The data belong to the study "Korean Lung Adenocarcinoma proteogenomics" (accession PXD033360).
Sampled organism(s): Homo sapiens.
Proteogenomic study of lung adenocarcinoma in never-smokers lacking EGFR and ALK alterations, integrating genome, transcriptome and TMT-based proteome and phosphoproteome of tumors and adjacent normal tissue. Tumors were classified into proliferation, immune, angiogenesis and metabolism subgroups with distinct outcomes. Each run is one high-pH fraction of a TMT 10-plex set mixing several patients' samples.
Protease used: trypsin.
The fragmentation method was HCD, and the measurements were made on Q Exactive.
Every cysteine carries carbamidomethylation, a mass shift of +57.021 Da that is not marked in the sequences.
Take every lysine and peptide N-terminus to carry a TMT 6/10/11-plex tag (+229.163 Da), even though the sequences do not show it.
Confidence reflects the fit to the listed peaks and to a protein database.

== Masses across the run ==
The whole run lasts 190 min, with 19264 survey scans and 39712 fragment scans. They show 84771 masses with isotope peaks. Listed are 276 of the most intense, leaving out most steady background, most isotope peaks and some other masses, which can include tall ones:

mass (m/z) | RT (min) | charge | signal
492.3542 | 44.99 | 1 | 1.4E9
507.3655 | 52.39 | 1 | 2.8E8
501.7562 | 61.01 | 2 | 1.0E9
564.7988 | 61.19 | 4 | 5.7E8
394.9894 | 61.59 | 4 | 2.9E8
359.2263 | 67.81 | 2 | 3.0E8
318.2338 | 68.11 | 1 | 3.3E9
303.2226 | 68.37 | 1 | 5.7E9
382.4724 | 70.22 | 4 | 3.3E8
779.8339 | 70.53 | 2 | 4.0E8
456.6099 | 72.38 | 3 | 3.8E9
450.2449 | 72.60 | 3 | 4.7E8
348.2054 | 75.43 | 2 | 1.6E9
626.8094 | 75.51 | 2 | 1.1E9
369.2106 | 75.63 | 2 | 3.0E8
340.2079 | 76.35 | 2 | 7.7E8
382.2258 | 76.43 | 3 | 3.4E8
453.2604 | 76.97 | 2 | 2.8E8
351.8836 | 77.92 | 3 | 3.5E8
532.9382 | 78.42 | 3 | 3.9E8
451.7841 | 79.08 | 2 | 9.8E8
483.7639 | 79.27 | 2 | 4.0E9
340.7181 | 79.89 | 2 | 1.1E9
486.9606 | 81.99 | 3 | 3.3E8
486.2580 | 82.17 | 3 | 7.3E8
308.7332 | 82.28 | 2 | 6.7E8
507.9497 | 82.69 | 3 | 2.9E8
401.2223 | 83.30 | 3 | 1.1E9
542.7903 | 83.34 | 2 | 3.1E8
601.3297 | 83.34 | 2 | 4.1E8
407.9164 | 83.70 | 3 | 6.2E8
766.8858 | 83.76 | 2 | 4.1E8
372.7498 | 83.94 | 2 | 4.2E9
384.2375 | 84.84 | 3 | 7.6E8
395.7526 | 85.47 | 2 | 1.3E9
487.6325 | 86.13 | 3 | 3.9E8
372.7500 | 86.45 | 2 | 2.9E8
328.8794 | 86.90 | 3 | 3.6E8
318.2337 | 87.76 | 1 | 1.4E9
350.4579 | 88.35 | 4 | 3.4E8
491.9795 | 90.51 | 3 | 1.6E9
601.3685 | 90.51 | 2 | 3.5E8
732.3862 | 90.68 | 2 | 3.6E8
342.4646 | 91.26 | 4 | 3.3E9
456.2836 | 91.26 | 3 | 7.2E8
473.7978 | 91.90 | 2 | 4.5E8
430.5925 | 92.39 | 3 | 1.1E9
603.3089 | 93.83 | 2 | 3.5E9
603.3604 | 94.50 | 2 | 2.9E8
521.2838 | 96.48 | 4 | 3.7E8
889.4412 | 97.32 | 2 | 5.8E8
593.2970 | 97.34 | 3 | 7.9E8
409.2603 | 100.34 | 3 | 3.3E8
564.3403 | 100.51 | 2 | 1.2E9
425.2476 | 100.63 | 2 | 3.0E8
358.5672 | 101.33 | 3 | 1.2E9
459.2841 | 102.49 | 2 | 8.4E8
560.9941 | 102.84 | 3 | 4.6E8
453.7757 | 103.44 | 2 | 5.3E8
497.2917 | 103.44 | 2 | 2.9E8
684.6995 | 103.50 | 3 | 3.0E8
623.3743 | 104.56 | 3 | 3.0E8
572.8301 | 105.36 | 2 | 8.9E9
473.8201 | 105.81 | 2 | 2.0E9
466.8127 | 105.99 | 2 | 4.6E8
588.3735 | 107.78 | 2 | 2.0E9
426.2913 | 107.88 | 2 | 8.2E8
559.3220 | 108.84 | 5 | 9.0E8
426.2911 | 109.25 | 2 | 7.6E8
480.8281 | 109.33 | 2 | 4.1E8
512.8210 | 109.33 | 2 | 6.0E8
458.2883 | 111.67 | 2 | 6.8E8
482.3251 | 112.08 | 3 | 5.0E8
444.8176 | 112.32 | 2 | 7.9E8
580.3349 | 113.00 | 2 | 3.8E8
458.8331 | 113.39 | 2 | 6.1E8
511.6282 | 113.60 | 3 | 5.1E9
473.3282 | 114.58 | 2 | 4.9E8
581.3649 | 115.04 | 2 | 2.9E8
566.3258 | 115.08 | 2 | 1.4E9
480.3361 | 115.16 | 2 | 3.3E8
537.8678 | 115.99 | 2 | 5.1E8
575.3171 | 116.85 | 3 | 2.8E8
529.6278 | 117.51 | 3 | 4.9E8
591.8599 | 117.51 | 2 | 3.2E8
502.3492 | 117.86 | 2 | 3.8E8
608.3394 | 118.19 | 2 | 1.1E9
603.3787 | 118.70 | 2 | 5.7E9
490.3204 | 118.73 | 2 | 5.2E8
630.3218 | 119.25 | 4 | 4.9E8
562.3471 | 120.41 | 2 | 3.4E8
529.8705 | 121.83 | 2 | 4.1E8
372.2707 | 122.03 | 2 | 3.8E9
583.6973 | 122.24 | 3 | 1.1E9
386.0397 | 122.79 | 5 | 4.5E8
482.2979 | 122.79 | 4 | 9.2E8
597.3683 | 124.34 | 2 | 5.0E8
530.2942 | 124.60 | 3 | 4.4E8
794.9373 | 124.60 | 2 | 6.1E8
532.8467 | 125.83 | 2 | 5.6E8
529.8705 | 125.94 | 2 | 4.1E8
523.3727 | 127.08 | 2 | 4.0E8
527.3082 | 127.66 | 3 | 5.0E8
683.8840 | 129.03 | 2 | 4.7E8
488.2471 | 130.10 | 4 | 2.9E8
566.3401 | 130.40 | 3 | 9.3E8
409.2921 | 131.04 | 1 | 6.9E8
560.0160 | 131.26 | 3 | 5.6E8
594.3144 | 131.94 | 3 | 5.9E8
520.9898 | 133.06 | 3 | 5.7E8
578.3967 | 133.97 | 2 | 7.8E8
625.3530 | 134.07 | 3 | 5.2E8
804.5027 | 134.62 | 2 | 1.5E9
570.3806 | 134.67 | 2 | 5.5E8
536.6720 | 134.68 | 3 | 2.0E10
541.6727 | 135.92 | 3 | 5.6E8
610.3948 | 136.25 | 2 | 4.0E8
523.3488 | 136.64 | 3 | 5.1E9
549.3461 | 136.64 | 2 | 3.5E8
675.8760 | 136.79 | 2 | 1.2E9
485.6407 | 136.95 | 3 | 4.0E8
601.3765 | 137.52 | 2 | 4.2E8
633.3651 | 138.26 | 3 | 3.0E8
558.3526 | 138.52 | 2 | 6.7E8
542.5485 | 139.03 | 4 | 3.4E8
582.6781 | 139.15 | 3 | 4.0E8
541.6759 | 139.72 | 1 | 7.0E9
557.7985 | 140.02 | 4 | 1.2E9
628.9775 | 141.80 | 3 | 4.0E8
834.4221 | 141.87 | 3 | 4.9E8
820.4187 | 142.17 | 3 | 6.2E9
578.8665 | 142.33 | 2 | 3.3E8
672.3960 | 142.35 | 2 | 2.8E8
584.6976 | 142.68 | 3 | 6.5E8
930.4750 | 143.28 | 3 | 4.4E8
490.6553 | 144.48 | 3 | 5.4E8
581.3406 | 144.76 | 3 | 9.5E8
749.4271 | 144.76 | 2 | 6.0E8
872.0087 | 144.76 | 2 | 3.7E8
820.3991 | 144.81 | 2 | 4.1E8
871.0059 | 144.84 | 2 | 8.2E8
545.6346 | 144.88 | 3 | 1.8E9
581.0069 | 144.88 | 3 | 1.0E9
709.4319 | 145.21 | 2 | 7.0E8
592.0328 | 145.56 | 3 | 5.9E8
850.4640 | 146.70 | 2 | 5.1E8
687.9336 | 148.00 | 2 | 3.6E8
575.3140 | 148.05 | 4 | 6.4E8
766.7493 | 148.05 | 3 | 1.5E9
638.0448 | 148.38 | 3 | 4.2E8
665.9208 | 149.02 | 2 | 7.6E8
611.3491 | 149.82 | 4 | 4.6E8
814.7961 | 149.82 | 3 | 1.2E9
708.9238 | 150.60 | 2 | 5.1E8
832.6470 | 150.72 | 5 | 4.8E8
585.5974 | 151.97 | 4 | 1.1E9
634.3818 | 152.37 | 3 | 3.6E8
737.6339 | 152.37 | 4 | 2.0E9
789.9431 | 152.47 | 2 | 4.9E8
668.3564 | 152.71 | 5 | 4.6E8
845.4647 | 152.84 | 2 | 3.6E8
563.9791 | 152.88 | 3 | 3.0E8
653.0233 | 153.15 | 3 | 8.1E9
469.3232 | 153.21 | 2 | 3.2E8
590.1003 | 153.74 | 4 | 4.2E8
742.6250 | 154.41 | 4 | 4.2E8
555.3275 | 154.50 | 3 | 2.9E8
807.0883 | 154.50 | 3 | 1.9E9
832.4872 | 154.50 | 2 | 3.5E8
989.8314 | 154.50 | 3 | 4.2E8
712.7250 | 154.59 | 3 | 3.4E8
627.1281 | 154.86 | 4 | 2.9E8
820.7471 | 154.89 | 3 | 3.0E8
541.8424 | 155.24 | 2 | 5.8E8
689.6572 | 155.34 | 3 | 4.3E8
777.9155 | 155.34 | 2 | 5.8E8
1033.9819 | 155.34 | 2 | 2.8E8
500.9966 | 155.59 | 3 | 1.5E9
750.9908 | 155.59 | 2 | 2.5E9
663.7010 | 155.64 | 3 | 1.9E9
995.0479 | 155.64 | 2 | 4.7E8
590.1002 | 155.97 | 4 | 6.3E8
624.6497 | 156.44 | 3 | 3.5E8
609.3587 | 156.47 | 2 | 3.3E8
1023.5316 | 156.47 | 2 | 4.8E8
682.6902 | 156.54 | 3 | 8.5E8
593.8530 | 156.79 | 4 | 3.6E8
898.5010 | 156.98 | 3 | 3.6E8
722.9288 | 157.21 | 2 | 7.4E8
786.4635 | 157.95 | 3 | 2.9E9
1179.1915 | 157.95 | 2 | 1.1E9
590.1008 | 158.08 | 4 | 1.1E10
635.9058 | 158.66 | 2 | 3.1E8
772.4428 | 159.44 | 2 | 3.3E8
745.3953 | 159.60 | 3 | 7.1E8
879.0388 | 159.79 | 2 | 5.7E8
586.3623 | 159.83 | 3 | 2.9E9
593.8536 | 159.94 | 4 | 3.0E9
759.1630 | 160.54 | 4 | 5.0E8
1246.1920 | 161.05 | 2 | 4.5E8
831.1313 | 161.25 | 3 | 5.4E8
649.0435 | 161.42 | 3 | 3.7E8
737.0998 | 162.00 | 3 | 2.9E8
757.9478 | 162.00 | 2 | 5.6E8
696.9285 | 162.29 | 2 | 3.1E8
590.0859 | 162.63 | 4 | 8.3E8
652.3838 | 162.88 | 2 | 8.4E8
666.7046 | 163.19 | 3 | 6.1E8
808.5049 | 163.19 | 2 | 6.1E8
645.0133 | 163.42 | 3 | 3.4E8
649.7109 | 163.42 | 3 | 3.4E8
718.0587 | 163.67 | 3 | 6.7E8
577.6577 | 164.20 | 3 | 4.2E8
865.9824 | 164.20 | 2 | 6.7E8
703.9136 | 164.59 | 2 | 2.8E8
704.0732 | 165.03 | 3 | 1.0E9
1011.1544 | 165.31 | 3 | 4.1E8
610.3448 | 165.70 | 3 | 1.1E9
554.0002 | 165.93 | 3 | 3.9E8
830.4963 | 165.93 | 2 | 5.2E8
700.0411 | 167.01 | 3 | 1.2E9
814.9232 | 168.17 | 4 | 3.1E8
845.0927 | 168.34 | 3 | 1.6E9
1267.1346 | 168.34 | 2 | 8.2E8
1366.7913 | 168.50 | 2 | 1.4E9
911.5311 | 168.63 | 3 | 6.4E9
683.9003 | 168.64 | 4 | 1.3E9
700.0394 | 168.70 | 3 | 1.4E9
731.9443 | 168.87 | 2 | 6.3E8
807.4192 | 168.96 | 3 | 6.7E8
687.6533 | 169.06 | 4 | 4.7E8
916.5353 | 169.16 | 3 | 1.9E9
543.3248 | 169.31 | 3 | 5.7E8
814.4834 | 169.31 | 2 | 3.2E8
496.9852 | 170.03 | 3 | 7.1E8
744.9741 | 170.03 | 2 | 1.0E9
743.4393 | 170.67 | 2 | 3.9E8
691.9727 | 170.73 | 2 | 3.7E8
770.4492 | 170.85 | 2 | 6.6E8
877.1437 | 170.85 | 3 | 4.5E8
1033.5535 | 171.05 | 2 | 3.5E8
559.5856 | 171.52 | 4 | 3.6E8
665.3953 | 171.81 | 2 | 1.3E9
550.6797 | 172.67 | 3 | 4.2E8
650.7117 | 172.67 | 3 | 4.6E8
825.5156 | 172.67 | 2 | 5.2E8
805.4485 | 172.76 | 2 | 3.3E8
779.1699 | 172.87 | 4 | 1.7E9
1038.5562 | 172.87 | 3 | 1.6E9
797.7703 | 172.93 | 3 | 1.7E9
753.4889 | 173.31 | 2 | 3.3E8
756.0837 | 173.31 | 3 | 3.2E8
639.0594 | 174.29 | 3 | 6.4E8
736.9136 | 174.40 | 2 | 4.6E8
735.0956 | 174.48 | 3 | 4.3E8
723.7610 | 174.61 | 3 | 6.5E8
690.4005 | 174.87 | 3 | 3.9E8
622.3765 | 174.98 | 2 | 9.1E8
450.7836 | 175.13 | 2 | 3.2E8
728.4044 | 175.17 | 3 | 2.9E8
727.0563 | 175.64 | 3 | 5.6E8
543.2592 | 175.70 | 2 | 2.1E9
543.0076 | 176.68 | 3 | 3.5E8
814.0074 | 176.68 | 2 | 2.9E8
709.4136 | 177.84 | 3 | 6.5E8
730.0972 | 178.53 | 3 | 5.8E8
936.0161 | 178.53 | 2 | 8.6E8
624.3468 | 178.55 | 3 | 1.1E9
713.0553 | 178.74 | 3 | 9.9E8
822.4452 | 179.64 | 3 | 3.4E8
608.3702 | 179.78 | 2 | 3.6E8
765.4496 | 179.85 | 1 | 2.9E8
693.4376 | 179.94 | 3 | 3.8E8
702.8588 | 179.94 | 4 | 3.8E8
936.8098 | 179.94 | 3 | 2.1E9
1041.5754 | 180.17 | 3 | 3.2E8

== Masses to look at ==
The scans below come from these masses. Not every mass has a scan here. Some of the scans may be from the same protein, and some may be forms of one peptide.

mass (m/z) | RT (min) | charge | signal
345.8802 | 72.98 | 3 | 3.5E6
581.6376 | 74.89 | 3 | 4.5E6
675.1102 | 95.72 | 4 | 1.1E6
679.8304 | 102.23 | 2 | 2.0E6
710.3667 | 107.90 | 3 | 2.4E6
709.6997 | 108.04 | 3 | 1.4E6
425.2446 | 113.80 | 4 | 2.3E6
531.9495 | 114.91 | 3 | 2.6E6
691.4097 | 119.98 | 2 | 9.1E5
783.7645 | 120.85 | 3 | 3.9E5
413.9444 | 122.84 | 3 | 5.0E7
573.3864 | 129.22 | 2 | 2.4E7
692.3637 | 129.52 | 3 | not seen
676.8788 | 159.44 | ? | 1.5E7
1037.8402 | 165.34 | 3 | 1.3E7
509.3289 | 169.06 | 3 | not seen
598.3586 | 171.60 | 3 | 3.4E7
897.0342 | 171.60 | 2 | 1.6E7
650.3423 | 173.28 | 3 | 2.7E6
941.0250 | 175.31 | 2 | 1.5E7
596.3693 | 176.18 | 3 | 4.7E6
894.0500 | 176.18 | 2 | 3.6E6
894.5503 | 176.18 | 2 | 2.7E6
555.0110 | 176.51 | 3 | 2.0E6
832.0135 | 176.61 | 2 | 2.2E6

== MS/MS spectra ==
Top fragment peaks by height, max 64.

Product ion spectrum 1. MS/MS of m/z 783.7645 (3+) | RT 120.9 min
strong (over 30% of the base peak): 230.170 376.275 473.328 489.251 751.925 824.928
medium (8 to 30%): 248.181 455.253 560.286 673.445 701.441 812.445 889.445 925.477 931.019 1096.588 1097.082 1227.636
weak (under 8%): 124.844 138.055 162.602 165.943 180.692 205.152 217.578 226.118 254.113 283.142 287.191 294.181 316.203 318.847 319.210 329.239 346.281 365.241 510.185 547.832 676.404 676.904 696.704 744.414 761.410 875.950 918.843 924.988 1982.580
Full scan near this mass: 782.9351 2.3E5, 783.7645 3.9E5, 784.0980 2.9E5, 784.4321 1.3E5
Potential peptides:
1. GSDALRPPVPQGEDEVPK - 90%
Peak identities:
376.275 → y1
473.328 → y2
701.441 → y4
1227.636 → y9
931.019 → y15++
287.191 → b1
489.251 → b3
560.286 → b4
824.928 → b14++
889.445 → b15++
812.445 → b6-NH3
455.253 → b7-NH3++
226.118 → int(PQ)
283.142 → int(PQG)
294.181 → int(PPV)
230.170 → cleaved tag

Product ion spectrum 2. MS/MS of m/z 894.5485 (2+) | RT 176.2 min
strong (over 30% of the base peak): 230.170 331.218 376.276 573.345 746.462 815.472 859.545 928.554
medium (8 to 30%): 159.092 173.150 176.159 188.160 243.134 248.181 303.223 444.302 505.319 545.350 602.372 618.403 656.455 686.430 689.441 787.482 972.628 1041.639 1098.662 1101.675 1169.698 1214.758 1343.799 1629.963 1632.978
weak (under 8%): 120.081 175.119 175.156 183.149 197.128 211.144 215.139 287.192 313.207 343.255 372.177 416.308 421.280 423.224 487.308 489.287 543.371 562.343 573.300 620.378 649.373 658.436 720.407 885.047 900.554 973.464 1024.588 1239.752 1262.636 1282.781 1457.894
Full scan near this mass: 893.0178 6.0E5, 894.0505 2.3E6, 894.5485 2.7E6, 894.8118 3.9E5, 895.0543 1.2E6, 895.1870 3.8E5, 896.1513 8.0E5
Potential peptides:
1. TLEIEILGALEK with an M+1 precursor - 99%
Peak identities:
376.276 → y1
505.319 → y2
618.403 → y3
689.441 → y4
746.462 → y5
859.545 → y6
972.628 → y7
1101.675 → y8
1214.758 → y9
1343.799 → y10
331.218 → b1
444.302 → b2
573.345 → b3
686.430 → b4
815.472 → b5
928.554 → b6
1041.639 → b7
1098.662 → b8
1169.698 → b9
1282.781 → b10
487.308 → y2-H2O
303.223 → a1
416.308 → a2
545.350 → a3
658.436 → a4
787.482 → a5
885.047 → prec-H2O++
215.139 → int(LE-CO)
243.134 → int(LE)
372.177 → int(EIE)
230.170 → cleaved tag

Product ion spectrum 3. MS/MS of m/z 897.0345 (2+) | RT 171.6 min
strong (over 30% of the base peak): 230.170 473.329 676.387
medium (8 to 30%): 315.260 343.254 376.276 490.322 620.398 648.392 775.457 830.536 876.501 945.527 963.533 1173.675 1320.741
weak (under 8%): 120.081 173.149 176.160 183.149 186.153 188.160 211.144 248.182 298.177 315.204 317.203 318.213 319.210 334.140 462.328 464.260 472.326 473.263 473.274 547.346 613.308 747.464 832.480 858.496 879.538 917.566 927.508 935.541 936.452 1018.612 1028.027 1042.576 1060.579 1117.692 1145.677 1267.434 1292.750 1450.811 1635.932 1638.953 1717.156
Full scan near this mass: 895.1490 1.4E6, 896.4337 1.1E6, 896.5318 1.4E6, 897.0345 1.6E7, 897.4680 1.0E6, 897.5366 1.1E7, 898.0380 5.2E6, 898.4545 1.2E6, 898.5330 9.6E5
Potential peptides:
1. LFGEVTSPLFPK - 99%
Peak identities:
376.276 → y1
473.329 → y2
620.398 → y3
830.536 → y5
917.566 → y6
1018.612 → y7
1117.692 → y8
1450.811 → y11
343.254 → b1
490.322 → b2
547.346 → b3
676.387 → b4
775.457 → b5
876.501 → b6
963.533 → b7
1060.579 → b8
1173.675 → b9
1320.741 → b10
858.496 → b6-H2O
945.527 → b7-H2O
1042.576 → b8-H2O
315.260 → a1
462.328 → a2
648.392 → a4
747.464 → a5
935.541 → a7
1145.677 → a9
1292.750 → a10
183.149 → int(PL-CO)
211.144 → int(PL)
298.177 → int(SPL)
334.140 → int(FGE)
120.081 → imm. F
230.170 → cleaved tag

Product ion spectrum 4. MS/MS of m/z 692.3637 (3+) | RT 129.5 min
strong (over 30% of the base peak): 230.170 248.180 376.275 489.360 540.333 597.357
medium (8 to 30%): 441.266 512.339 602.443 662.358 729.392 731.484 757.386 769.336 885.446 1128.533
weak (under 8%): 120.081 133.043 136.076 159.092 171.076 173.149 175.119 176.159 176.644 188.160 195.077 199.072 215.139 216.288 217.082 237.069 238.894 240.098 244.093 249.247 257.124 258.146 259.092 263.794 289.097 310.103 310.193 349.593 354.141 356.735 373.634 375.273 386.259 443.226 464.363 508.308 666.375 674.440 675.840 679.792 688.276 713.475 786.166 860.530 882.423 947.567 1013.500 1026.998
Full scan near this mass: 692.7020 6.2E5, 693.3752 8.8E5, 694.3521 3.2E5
Potential peptides:
1. PNVGCQQDSEELLK - 99%
Peak identities:
376.275 → y1
489.360 → y2
602.443 → y3
731.484 → y4
860.530 → y5
947.567 → y6
441.266 → b2
540.333 → b3
597.357 → b4
757.386 → b5
885.446 → b6
1013.500 → b7
1128.533 → b8
713.475 → y4-H2O
512.339 → a3
729.392 → a5
199.072 → int(SE-H2O)
217.082 → int(SE)
244.093 → int(QD)
257.124 → int(QQ)
259.092 → int(EE)
289.097 → int(CQ)
133.043 → imm. C(cam)
230.170 → cleaved tag

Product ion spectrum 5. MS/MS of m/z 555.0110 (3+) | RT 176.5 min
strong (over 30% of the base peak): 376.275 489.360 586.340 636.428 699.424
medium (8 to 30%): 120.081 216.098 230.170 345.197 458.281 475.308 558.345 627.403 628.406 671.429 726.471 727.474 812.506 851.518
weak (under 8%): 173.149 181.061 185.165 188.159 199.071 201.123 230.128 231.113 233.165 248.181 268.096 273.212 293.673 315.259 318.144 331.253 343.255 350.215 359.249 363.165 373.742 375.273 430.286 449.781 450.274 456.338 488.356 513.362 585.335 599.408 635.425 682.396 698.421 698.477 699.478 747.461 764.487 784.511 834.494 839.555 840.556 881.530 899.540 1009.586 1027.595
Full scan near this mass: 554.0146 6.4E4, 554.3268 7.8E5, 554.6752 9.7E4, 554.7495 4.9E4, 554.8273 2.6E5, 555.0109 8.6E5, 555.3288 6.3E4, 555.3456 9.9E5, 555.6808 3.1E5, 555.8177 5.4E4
Potential peptides:
1. DLQLLSQFLK - 99%
Peak identities:
376.275 → y1
489.360 → y2
636.428 → y3
764.487 → y4
851.518 → y5
345.197 → b1
458.281 → b2
586.340 → b3
699.424 → b4
812.506 → b5
899.540 → b6
1027.595 → b7
359.249 → y1-NH3
747.461 → y4-NH3
834.494 → y5-NH3
682.396 → b4-NH3
881.530 → b6-H2O
1009.586 → b7-H2O
430.286 → a2
558.345 → a3
671.429 → a4
784.511 → a5
201.123 → int(LS)
216.098 → int(SQ)
363.165 → int(SQF)
120.081 → imm. F
230.170 → cleaved tag

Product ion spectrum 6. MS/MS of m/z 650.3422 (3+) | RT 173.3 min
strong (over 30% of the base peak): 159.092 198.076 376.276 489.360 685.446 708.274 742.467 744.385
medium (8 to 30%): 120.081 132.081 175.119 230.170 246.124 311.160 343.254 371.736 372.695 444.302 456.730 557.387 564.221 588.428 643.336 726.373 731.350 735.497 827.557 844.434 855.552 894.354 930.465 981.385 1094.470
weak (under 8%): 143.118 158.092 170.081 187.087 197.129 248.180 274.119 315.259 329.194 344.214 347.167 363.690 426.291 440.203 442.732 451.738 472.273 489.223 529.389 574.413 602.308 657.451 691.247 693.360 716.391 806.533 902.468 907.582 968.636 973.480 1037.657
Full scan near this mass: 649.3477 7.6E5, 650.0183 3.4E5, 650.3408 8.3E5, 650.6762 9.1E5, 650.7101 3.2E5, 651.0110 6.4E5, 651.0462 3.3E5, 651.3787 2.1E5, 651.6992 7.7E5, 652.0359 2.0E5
Potential peptides:
1. LTLQGIISWGSGCGDR - 99%
Peak identities:
175.119 → y1
347.167 → y3
564.221 → y5
708.274 → y7
894.354 → y8
981.385 → y9
1094.470 → y10
343.254 → b1
444.302 → b2
557.387 → b3
685.446 → b4
742.467 → b5
855.552 → b6
968.636 → b7
158.092 → y1-NH3
691.247 → y7-NH3
426.291 → b2-H2O
1037.657 → b8-H2O
315.259 → a1
529.389 → a3
657.451 → a4
827.557 → a6
246.124 → int(SW-CO)
274.119 → int(SW)
159.092 → imm. W
230.170 → cleaved tag

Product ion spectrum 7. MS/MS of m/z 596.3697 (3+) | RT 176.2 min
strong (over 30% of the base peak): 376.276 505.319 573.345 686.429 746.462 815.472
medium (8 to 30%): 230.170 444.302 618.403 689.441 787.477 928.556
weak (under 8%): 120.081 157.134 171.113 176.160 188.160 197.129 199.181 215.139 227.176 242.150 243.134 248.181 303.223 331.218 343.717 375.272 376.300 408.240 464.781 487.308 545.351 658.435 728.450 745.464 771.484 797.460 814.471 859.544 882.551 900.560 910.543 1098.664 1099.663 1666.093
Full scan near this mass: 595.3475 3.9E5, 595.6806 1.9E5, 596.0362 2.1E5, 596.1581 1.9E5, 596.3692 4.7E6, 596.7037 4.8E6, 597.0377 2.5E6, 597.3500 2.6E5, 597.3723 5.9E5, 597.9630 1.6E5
Potential peptides:
1. TLEIEILGALEK - 99%
Peak identities:
376.276 → y1
505.319 → y2
618.403 → y3
689.441 → y4
746.462 → y5
859.544 → y6
331.218 → b1
444.302 → b2
573.345 → b3
686.429 → b4
815.472 → b5
928.556 → b6
1098.664 → b8
487.308 → y2-H2O
728.450 → y5-H2O
797.460 → b5-H2O
910.543 → b6-H2O
303.223 → a1
545.351 → a3
658.435 → a4
787.477 → a5
900.560 → a6
171.113 → int(LG)
199.181 → int(IL-CO)
215.139 → int(LE-CO)
227.176 → int(IL)
242.150 → int(LGA)
243.134 → int(LE)
230.170 → cleaved tag
1099.663 → b8 iso1

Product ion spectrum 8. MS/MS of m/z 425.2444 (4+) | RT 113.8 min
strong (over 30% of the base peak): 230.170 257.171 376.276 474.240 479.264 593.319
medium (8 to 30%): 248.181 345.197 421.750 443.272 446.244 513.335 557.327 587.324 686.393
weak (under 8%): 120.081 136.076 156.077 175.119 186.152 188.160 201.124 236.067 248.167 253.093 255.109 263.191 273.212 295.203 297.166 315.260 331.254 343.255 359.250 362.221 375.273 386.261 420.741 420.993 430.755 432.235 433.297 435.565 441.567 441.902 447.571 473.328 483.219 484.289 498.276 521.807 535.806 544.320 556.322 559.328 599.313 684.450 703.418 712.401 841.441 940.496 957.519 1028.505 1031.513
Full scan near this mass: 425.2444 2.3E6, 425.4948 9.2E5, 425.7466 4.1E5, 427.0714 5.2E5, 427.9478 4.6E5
Potential peptides:
1. DELVRDLDHK - 99%
Peak identities:
376.276 → y1
513.335 → y2
257.171 → y2++
556.322 → y7++
345.197 → b1
474.240 → b2
587.324 → b3
686.393 → b4
421.750 → b5++
957.519 → b6
479.264 → b6++
535.806 → b7++
593.319 → b8++
441.567 → b9+++
359.250 → y1-NH3
362.221 → y4-H2O++
498.276 → y6-NH3++
940.496 → b6-NH3
446.244 → a2
559.328 → a3
420.741 → prec-H2O++++
420.993 → prec-NH3++++
253.093 → int(DH)
484.289 → int(LVRD)
230.170 → cleaved tag
441.902 → b9+++ iso1

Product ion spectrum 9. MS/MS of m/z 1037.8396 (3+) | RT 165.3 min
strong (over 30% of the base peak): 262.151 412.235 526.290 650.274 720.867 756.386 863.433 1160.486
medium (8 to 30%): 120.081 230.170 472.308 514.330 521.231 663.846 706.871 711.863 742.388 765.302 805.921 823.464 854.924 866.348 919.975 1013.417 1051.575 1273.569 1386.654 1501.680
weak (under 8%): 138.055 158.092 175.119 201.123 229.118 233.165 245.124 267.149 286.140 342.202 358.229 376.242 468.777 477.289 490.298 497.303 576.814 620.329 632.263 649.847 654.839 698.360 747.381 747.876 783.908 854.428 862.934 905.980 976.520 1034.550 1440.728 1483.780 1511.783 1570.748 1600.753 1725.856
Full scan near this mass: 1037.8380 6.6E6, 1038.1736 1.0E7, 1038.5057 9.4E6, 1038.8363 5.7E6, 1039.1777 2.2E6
Potential peptides:
1. QRPPDLDTSSNAVDLLFFTDESGDSR - 99%
Peak identities:
175.119 → y1
262.151 → y2
521.231 → y5
650.274 → y6
765.302 → y7
866.348 → y8
1013.417 → y9
1160.486 → y10
1273.569 → y11
1386.654 → y12
1501.680 → y13
1600.753 → y14
358.229 → b1
514.330 → b2
823.464 → b5
412.235 → b5++
468.777 → b6++
1051.575 → b7
526.290 → b7++
576.814 → b8++
620.329 → b9++
663.846 → b10++
1440.728 → b11
720.867 → b11++
756.386 → b12++
805.921 → b13++
1725.856 → b14
863.433 → b14++
919.975 → b15++
976.520 → b16++
158.092 → y1-NH3
245.124 → y2-NH3
632.263 → y6-H2O
497.303 → b2-NH3
1034.550 → b7-NH3
654.839 → b10-H2O++
711.863 → b11-H2O++
747.381 → b12-H2O++
747.876 → b12-NH3++
854.428 → b14-H2O++
854.924 → b14-NH3++
201.123 → int(DL-CO)
229.118 → int(DL)
286.140 → int(AVD)
342.202 → int(DLL)
120.081 → imm. F
230.170 → cleaved tag

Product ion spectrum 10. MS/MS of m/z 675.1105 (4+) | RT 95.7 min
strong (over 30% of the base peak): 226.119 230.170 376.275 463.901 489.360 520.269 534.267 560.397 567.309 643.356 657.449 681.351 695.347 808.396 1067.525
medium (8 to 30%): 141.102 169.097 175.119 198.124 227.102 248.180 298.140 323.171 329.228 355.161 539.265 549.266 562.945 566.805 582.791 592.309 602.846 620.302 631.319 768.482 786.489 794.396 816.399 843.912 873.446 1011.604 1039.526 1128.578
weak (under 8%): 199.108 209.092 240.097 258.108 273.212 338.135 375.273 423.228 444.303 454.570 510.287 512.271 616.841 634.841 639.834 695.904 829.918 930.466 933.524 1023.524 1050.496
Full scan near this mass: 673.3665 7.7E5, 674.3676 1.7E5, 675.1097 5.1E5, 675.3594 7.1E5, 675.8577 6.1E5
Potential peptides:
1. TCRPEGHPPQPEAPQEPALK - 99%
Peak identities:
376.275 → y1
489.360 → y2
560.397 → y3
657.449 → y4
329.228 → y4++
786.489 → y5
1011.604 → y7
873.446 → b5
930.466 → b6
1067.525 → b7
534.267 → b7++
582.791 → b8++
631.319 → b9++
695.347 → b10++
463.901 → b10+++
808.396 → b12++
539.265 → b12+++
843.912 → b13++
562.945 → b13+++
768.482 → y5-H2O
1050.496 → b7-NH3
1039.526 → a7
141.102 → int(AP-CO)
169.097 → int(AP)
198.124 → int(PQ-CO)
199.108 → int(PE-CO)
209.092 → int(PE-H2O)
226.119 → int(PQ)
227.102 → int(PE)
240.097 → int(QE-H2O)
258.108 → int(QE)
298.140 → int(PEA)
323.171 → int(PPQ)
355.161 → int(QPE)
549.266 → int(PPQPE)
620.302 → int(PPQPEA)
230.170 → cleaved tag

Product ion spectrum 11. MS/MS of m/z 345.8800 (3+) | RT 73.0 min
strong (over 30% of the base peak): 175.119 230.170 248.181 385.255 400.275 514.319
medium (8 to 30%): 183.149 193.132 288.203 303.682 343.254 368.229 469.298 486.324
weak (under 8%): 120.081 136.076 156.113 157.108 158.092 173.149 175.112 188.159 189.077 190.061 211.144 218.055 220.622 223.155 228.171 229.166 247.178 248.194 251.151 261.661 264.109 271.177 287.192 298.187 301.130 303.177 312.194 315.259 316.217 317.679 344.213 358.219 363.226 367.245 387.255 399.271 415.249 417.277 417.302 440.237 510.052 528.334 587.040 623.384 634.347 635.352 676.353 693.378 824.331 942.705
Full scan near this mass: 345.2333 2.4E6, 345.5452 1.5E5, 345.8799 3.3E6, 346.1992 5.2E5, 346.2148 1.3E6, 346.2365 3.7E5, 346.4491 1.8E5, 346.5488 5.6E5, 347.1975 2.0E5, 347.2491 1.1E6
Potential peptides:
1. LGNHPIR - 98%
Peak identities:
175.119 → y1
288.203 → y2
385.255 → y3
193.132 → y3++
261.661 → y4++
693.378 → y6
343.254 → b1
400.275 → b2
514.319 → b3
157.108 → y1-H2O
158.092 → y1-NH3
271.177 → y2-NH3
367.245 → y3-H2O
368.229 → y3-NH3
676.353 → y6-NH3
634.347 → b4-NH3
317.679 → b4-NH3++
315.259 → a1
486.324 → a3
183.149 → int(PI-CO)
211.144 → int(PI)
230.170 → cleaved tag

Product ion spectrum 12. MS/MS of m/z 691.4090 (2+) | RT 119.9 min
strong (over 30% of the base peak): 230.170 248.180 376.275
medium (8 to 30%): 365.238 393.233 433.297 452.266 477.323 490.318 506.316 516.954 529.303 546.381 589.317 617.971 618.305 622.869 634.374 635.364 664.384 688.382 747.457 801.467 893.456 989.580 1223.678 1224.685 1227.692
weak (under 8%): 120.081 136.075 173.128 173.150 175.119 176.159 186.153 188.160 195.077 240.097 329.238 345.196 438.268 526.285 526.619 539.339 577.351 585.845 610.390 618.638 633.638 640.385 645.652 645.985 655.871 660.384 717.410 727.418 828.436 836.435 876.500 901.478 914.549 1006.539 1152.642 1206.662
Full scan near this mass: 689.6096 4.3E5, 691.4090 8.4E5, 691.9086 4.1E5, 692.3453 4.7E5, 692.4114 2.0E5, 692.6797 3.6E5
Potential peptides:
1. YLESNGIK - 99%
Peak identities:
376.275 → y1
546.381 → y3
747.457 → y5
876.500 → y6
989.580 → y7
393.233 → b1
506.316 → b2
635.364 → b3
836.435 → b5
893.456 → b6
1006.539 → b7
365.238 → a1
136.075 → imm. Y
230.170 → cleaved tag

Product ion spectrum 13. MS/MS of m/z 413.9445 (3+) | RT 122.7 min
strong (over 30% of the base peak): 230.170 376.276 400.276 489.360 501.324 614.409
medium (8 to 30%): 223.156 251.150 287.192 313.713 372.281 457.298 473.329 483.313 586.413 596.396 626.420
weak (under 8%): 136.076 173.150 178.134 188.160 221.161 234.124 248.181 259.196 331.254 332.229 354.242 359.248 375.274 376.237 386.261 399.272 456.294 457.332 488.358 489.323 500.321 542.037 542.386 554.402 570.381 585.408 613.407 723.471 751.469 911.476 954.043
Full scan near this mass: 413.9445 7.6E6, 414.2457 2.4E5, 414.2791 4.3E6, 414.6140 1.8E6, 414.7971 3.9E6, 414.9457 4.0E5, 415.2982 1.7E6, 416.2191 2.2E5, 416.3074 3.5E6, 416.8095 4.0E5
Potential peptides:
1. GLTLHLK - 98%
Peak identities:
376.276 → y1
489.360 → y2
626.420 → y3
313.713 → y3++
287.192 → b1
400.276 → b2
501.324 → b3
614.409 → b4
751.469 → b5
376.237 → b5++
359.248 → y1-NH3
483.313 → b3-H2O
596.396 → b4-H2O
259.196 → a1
372.281 → a2
473.329 → a3
586.413 → a4
723.471 → a5
223.156 → int(LH-CO)
251.150 → int(LH)
230.170 → cleaved tag

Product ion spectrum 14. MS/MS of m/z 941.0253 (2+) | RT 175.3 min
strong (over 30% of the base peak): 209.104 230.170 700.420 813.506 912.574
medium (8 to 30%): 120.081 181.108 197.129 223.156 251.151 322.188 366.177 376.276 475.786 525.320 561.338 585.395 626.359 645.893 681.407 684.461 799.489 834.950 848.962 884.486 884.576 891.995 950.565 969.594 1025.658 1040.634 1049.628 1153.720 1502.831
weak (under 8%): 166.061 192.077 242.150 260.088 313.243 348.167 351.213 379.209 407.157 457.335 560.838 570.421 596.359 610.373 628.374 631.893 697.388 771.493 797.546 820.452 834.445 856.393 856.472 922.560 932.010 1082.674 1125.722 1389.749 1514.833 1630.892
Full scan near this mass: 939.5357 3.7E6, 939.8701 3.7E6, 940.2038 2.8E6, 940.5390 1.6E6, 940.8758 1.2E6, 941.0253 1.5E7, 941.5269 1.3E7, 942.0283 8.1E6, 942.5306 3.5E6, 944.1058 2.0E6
Potential peptides: not identified

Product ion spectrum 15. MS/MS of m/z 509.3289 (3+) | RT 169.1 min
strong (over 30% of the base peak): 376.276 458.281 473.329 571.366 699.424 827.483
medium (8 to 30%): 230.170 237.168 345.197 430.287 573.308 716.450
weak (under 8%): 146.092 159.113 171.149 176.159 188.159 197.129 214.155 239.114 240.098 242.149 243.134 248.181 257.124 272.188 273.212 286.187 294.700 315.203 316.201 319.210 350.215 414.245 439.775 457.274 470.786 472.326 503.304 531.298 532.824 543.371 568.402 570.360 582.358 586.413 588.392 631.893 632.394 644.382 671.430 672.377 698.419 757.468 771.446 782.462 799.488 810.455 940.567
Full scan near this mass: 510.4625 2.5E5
Potential peptides:
1. DLLQQLLPK - 99%
Peak identities:
376.276 → y1
473.329 → y2
237.168 → y2++
586.413 → y3
319.210 → y6+++
345.197 → b1
458.281 → b2
571.366 → b3
699.424 → b4
827.483 → b5
940.567 → b6
568.402 → y3-H2O
810.455 → b5-NH3
430.287 → a2
543.371 → a3
671.430 → a4
799.488 → a5
214.155 → int(LQ-CO)
242.149 → int(LQ)
257.124 → int(QQ)
230.170 → cleaved tag

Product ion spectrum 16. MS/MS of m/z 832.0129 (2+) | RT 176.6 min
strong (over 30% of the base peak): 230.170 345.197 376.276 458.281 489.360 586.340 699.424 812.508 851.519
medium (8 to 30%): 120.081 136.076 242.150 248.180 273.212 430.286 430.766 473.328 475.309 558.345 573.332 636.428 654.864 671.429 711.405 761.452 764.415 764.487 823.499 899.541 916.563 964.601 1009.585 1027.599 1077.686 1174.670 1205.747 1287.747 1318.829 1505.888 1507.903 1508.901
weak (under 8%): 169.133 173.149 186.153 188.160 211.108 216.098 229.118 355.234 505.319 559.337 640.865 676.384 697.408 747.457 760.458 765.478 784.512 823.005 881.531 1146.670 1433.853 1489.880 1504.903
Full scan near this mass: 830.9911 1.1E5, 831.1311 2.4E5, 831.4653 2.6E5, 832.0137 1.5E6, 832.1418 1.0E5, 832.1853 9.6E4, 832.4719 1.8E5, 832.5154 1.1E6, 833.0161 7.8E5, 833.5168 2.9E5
Same neutral mass as scan 5, in a different charge state and at about the same time. The peaks in common include scan 5's b5, b6, b7, y1, y2, y3, y4 and y5.
Potential peptides:
1. DLQLLSQFLK - 99%
Peak identities:
376.276 → y1
489.360 → y2
636.428 → y3
764.487 → y4
851.519 → y5
964.601 → y6
1077.686 → y7
1205.747 → y8
1318.829 → y9
345.197 → b1
458.281 → b2
586.340 → b3
699.424 → b4
812.508 → b5
899.541 → b6
1027.599 → b7
1174.670 → b8
1287.747 → b9
747.457 → y4-NH3
881.531 → b6-H2O
1009.585 → b7-H2O
430.286 → a2
558.345 → a3
671.429 → a4
784.512 → a5
1146.670 → a8
823.005 → prec-H2O++
823.499 → prec-NH3++
216.098 → int(SQ)
242.150 → int(LQ)
355.234 → int(LQL)
120.081 → imm. F
230.170 → cleaved tag

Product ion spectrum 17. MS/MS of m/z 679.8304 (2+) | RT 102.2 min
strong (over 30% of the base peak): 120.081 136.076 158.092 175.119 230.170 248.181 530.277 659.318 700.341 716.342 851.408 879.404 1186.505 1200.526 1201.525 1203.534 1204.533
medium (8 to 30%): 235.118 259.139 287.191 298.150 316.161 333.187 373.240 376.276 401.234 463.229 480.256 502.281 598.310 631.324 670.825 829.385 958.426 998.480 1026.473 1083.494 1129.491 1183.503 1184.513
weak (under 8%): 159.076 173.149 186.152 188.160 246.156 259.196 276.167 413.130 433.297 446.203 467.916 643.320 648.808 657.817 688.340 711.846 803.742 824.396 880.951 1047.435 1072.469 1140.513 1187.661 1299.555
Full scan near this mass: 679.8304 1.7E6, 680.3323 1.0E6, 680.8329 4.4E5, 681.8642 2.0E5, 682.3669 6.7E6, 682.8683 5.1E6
Potential peptides:
1. GNEEGYFGTR - 99%
Peak identities:
175.119 → y1
276.167 → y2
333.187 → y3
480.256 → y4
643.320 → y5
700.341 → y6
829.385 → y7
958.426 → y8
1072.469 → y9
287.191 → b1
401.234 → b2
530.277 → b3
659.318 → b4
716.342 → b5
879.404 → b6
1026.473 → b7
1083.494 → b8
158.092 → y1-NH3
259.139 → y2-NH3
316.161 → y3-NH3
463.229 → y4-NH3
259.196 → a1
373.240 → a2
502.281 → a3
631.324 → a4
851.408 → a6
998.480 → a7
670.825 → prec-H2O++
159.076 → int(GT)
120.081 → imm. F
136.076 → imm. Y
230.170 → cleaved tag

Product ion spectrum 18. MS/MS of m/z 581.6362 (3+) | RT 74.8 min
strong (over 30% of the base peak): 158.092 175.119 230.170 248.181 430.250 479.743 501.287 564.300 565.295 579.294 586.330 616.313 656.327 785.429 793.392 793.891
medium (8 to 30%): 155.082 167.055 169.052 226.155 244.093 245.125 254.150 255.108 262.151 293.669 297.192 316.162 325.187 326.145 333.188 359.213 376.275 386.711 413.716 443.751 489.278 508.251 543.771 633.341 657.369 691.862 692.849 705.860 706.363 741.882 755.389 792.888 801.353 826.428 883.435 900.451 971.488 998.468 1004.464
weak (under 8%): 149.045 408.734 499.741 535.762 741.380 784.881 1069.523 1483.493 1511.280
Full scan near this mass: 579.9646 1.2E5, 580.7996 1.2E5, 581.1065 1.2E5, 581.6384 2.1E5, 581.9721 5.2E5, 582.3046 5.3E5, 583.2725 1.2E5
Potential peptides:
1. EAADRADGAAPGVASR - 99%
Peak identities:
175.119 → y1
262.151 → y2
333.188 → y3
489.278 → y5
586.330 → y6
293.669 → y6++
657.369 → y7
785.429 → y9
900.451 → y10
971.488 → y11
564.300 → y12++
692.849 → y15++
359.213 → b1
430.250 → b2
501.287 → b3
616.313 → b4
386.711 → b5++
479.743 → b7++
508.251 → b8++
543.771 → b9++
579.294 → b10++
656.327 → b12++
705.860 → b13++
741.380 → b14++
158.092 → y1-NH3
245.125 → y2-NH3
316.162 → y3-NH3
755.389 → b5-NH3
826.428 → b6-NH3
413.716 → b6-NH3++
998.468 → b8-NH3
499.741 → b8-NH3++
155.082 → int(PG)
244.093 → int(ADG)
254.150 → int(PGV)
325.187 → int(APGV)
230.170 → cleaved tag
706.363 → b13++ iso1
741.882 → b14++ iso1

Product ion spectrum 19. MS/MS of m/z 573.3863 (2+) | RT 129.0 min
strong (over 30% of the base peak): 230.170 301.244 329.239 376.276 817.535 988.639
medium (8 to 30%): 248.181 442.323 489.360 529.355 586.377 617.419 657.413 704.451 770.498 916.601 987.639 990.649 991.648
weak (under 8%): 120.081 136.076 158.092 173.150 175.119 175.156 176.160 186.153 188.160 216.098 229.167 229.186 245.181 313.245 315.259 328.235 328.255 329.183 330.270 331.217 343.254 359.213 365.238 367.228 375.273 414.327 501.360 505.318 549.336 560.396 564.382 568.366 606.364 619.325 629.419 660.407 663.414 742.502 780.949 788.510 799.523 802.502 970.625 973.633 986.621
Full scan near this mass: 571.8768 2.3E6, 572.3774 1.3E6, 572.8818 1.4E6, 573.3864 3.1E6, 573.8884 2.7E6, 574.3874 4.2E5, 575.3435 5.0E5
Potential peptides:
1. VLSGALK - 99%
Peak identities:
376.276 → y1
489.360 → y2
560.396 → y3
617.419 → y4
704.451 → y5
817.535 → y6
329.239 → b1
442.323 → b2
529.355 → b3
586.377 → b4
657.413 → b5
770.498 → b6
799.523 → y6-H2O
568.366 → b4-H2O
301.244 → a1
414.327 → a2
501.360 → a3
629.419 → a5
742.502 → a6
564.382 → prec-H2O++
216.098 → int(SGA)
329.183 → int(LSGA)
230.170 → cleaved tag

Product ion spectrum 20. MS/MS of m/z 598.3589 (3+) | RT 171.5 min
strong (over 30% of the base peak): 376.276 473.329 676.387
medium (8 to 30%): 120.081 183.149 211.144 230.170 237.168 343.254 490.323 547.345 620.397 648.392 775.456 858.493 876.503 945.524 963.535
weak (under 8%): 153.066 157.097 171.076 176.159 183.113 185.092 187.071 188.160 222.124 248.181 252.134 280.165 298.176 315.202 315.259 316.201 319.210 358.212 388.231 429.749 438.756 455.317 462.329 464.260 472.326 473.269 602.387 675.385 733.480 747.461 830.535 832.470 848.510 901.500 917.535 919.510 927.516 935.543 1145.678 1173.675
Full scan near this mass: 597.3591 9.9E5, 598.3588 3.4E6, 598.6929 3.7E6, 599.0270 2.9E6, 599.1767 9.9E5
Same neutral mass as scan 3, at another charge and at about the same time. Recurring here: scan 3's b5, b6, b7, b9, y1, y2, y3 and y5.
Potential peptides:
1. LFGEVTSPLFPK - 99%
Peak identities:
376.276 → y1
473.329 → y2
237.168 → y2++
620.397 → y3
733.480 → y4
830.535 → y5
343.254 → b1
490.323 → b2
547.345 → b3
676.387 → b4
775.456 → b5
876.503 → b6
963.535 → b7
1173.675 → b9
455.317 → y2-H2O
602.387 → y3-H2O
858.493 → b6-H2O
945.524 → b7-H2O
315.259 → a1
462.329 → a2
648.392 → a4
747.461 → a5
848.510 → a6
935.543 → a7
1145.678 → a9
157.097 → int(SP-CO)
183.149 → int(PL-CO)
185.092 → int(SP)
187.071 → int(GE)
211.144 → int(PL)
280.165 → int(SPL-H2O)
298.176 → int(SPL)
358.212 → int(PLF)
120.081 → imm. F
230.170 → cleaved tag

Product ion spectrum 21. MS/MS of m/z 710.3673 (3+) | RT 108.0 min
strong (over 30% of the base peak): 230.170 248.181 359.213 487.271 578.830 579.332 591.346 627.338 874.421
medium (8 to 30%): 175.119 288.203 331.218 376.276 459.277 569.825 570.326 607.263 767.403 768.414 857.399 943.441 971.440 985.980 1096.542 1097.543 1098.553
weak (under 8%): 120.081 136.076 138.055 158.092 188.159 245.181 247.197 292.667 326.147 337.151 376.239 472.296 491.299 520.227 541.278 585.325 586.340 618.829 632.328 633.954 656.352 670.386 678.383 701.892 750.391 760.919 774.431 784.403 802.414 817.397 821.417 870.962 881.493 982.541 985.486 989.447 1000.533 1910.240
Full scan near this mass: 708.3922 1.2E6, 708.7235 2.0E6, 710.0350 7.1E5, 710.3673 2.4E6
Potential peptides:
1. EQPPSLTRN[Deamidated]GPLSCGQR with an M+2 precursor - 90%
Peak identities:
175.119 → y1
520.227 → y4
607.263 → y5
817.397 → y7
874.421 → y8
989.447 → y9
359.213 → b1
487.271 → b2
768.414 → b5
881.493 → b6
982.541 → b7
569.825 → b8++
627.338 → b9++
760.919 → b12++
158.092 → y1-NH3
857.399 → y8-NH3
971.440 → y9-H2O
618.829 → b9-NH3++
331.218 → a1
459.277 → a2
230.170 → cleaved tag
570.326 → b8++ iso1

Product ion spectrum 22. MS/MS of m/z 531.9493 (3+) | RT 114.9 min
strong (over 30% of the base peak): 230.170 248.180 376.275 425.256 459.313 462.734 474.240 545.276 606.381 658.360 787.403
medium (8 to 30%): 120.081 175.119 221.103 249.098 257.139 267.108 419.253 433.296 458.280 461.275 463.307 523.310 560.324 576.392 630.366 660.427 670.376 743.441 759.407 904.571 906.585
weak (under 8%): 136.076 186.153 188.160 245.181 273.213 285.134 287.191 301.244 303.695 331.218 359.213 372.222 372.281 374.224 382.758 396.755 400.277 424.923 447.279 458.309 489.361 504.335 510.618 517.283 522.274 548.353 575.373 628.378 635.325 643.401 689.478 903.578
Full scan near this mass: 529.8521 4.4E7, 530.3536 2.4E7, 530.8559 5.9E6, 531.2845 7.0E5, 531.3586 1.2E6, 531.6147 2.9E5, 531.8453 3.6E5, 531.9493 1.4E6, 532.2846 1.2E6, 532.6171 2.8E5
Potential peptides:
1. EDAIEHFM[Oxidation]K - 99%
Peak identities:
376.275 → y1
523.310 → y2
670.376 → y3
359.213 → b1
474.240 → b2
545.276 → b3
658.360 → b4
787.403 → b5
462.734 → b6++
459.313 → y2-CH4SO
606.381 → y3-CH4SO
743.441 → y4-CH4SO
331.218 → a1
517.283 → a3
630.366 → a4
759.407 → a5
510.618 → prec-CH4SO+++
120.081 → imm. F
230.170 → cleaved tag

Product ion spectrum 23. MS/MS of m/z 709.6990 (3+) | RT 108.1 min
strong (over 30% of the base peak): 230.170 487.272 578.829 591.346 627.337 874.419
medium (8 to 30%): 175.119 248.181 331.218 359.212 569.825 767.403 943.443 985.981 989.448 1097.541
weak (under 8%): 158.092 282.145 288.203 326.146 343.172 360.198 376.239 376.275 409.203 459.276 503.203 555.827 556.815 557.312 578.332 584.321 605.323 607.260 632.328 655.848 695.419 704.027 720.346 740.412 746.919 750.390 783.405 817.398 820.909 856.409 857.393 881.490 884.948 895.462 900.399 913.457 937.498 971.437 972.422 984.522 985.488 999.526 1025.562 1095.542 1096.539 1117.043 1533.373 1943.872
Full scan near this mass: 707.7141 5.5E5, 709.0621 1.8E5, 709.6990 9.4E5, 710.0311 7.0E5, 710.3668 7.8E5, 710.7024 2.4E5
Potential peptides:
1. EQPPSLTRN[Deamidated]GPLSCGQR - 99%
Peak identities:
175.119 → y1
360.198 → y3
607.260 → y5
720.346 → y6
817.398 → y7
409.203 → y7++
874.419 → y8
989.448 → y9
820.909 → y15++
884.948 → y16++
359.212 → b1
487.272 → b2
584.321 → b3
881.490 → b6
569.825 → b8++
627.337 → b9++
655.848 → b10++
158.092 → y1-NH3
343.172 → y3-NH3
503.203 → y4-NH3
856.409 → y8-H2O
857.393 → y8-NH3
971.437 → y9-H2O
972.422 → y9-NH3
331.218 → a1
459.276 → a2
704.027 → prec-NH3+++
282.145 → int(PPS)
230.170 → cleaved tag

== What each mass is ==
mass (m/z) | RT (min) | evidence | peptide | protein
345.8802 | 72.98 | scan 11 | LGNHPIR | C1R
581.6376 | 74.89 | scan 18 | EAADRADGAAPGVASR | EHBP1L1
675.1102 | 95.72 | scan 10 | TCRPEGHPPQPEAPQEPALK | FBLN2
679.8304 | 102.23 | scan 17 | GNEEGYFGTR | FBLN2
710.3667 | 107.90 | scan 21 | EQPPSLTRN[Deamidated]GPLSCGQR with an M+2 precursor | F12
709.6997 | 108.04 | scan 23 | EQPPSLTRN[Deamidated]GPLSCGQR | F12
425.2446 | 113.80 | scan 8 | DELVRDLDHK | EHBP1L1
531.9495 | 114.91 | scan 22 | EDAIEHFM[Oxidation]K | PARP1
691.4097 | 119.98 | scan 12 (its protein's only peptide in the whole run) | YLESNGIK | CPS1 (rests on one peptide)
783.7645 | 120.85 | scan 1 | GSDALRPPVPQGEDEVPK | EHBP1L1
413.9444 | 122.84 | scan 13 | GLTLHLK | C1R
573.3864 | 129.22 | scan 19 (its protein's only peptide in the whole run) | VLSGALK | ECHDC1 (rests on one peptide)
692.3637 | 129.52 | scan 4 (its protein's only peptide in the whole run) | PNVGCQQDSEELLK | UBA6 (rests on one peptide)
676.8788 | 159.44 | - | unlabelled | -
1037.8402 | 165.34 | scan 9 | QRPPDLDTSSNAVDLLFFTDESGDSR | C1R
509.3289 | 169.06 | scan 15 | DLLQQLLPK | GTF2H1
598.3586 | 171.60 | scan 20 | LFGEVTSPLFPK | C1R
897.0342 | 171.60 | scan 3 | LFGEVTSPLFPK | C1R
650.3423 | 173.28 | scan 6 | LTLQGIISWGSGCGDR | F12
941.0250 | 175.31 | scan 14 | unlabelled | -
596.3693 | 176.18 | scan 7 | TLEIEILGALEK | EHBP1L1
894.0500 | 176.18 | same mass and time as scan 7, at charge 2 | TLEIEILGALEK | EHBP1L1
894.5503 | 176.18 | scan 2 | TLEIEILGALEK with an M+1 precursor | EHBP1L1
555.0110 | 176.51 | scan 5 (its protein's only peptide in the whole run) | DLQLLSQFLK | ADGRG1 (rests on one peptide)
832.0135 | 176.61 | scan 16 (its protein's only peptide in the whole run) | DLQLLSQFLK | ADGRG1 (rests on one peptide)

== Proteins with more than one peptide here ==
- Scans 1, 2, 7, 8 and 18: 4 peptides of EH domain-binding protein 1-like protein 1 (EHBP1L1, Q8N3D4). These scans cover residues 309-326, 599-610, 1195-1210 and 1479-1488 of its 1523 residues.
- Scans 3, 9, 11, 13 and 20: 4 peptides of Complement C1r subcomponent (C1R, P00736). These scans cover residues 25-36, 229-235, 271-296 and 532-538 of its 705 residues.
- Scans 6, 21 and 23: 2 peptides of Coagulation factor XII (F12, P00748). These scans cover residues 346-362 and 578-593 of its 615 residues.
- Scans 10 and 17: 2 peptides of Fibulin-2 (FBLN2, P98095). These scans cover residues 643-662 and 1124-1133 of its 1184 residues.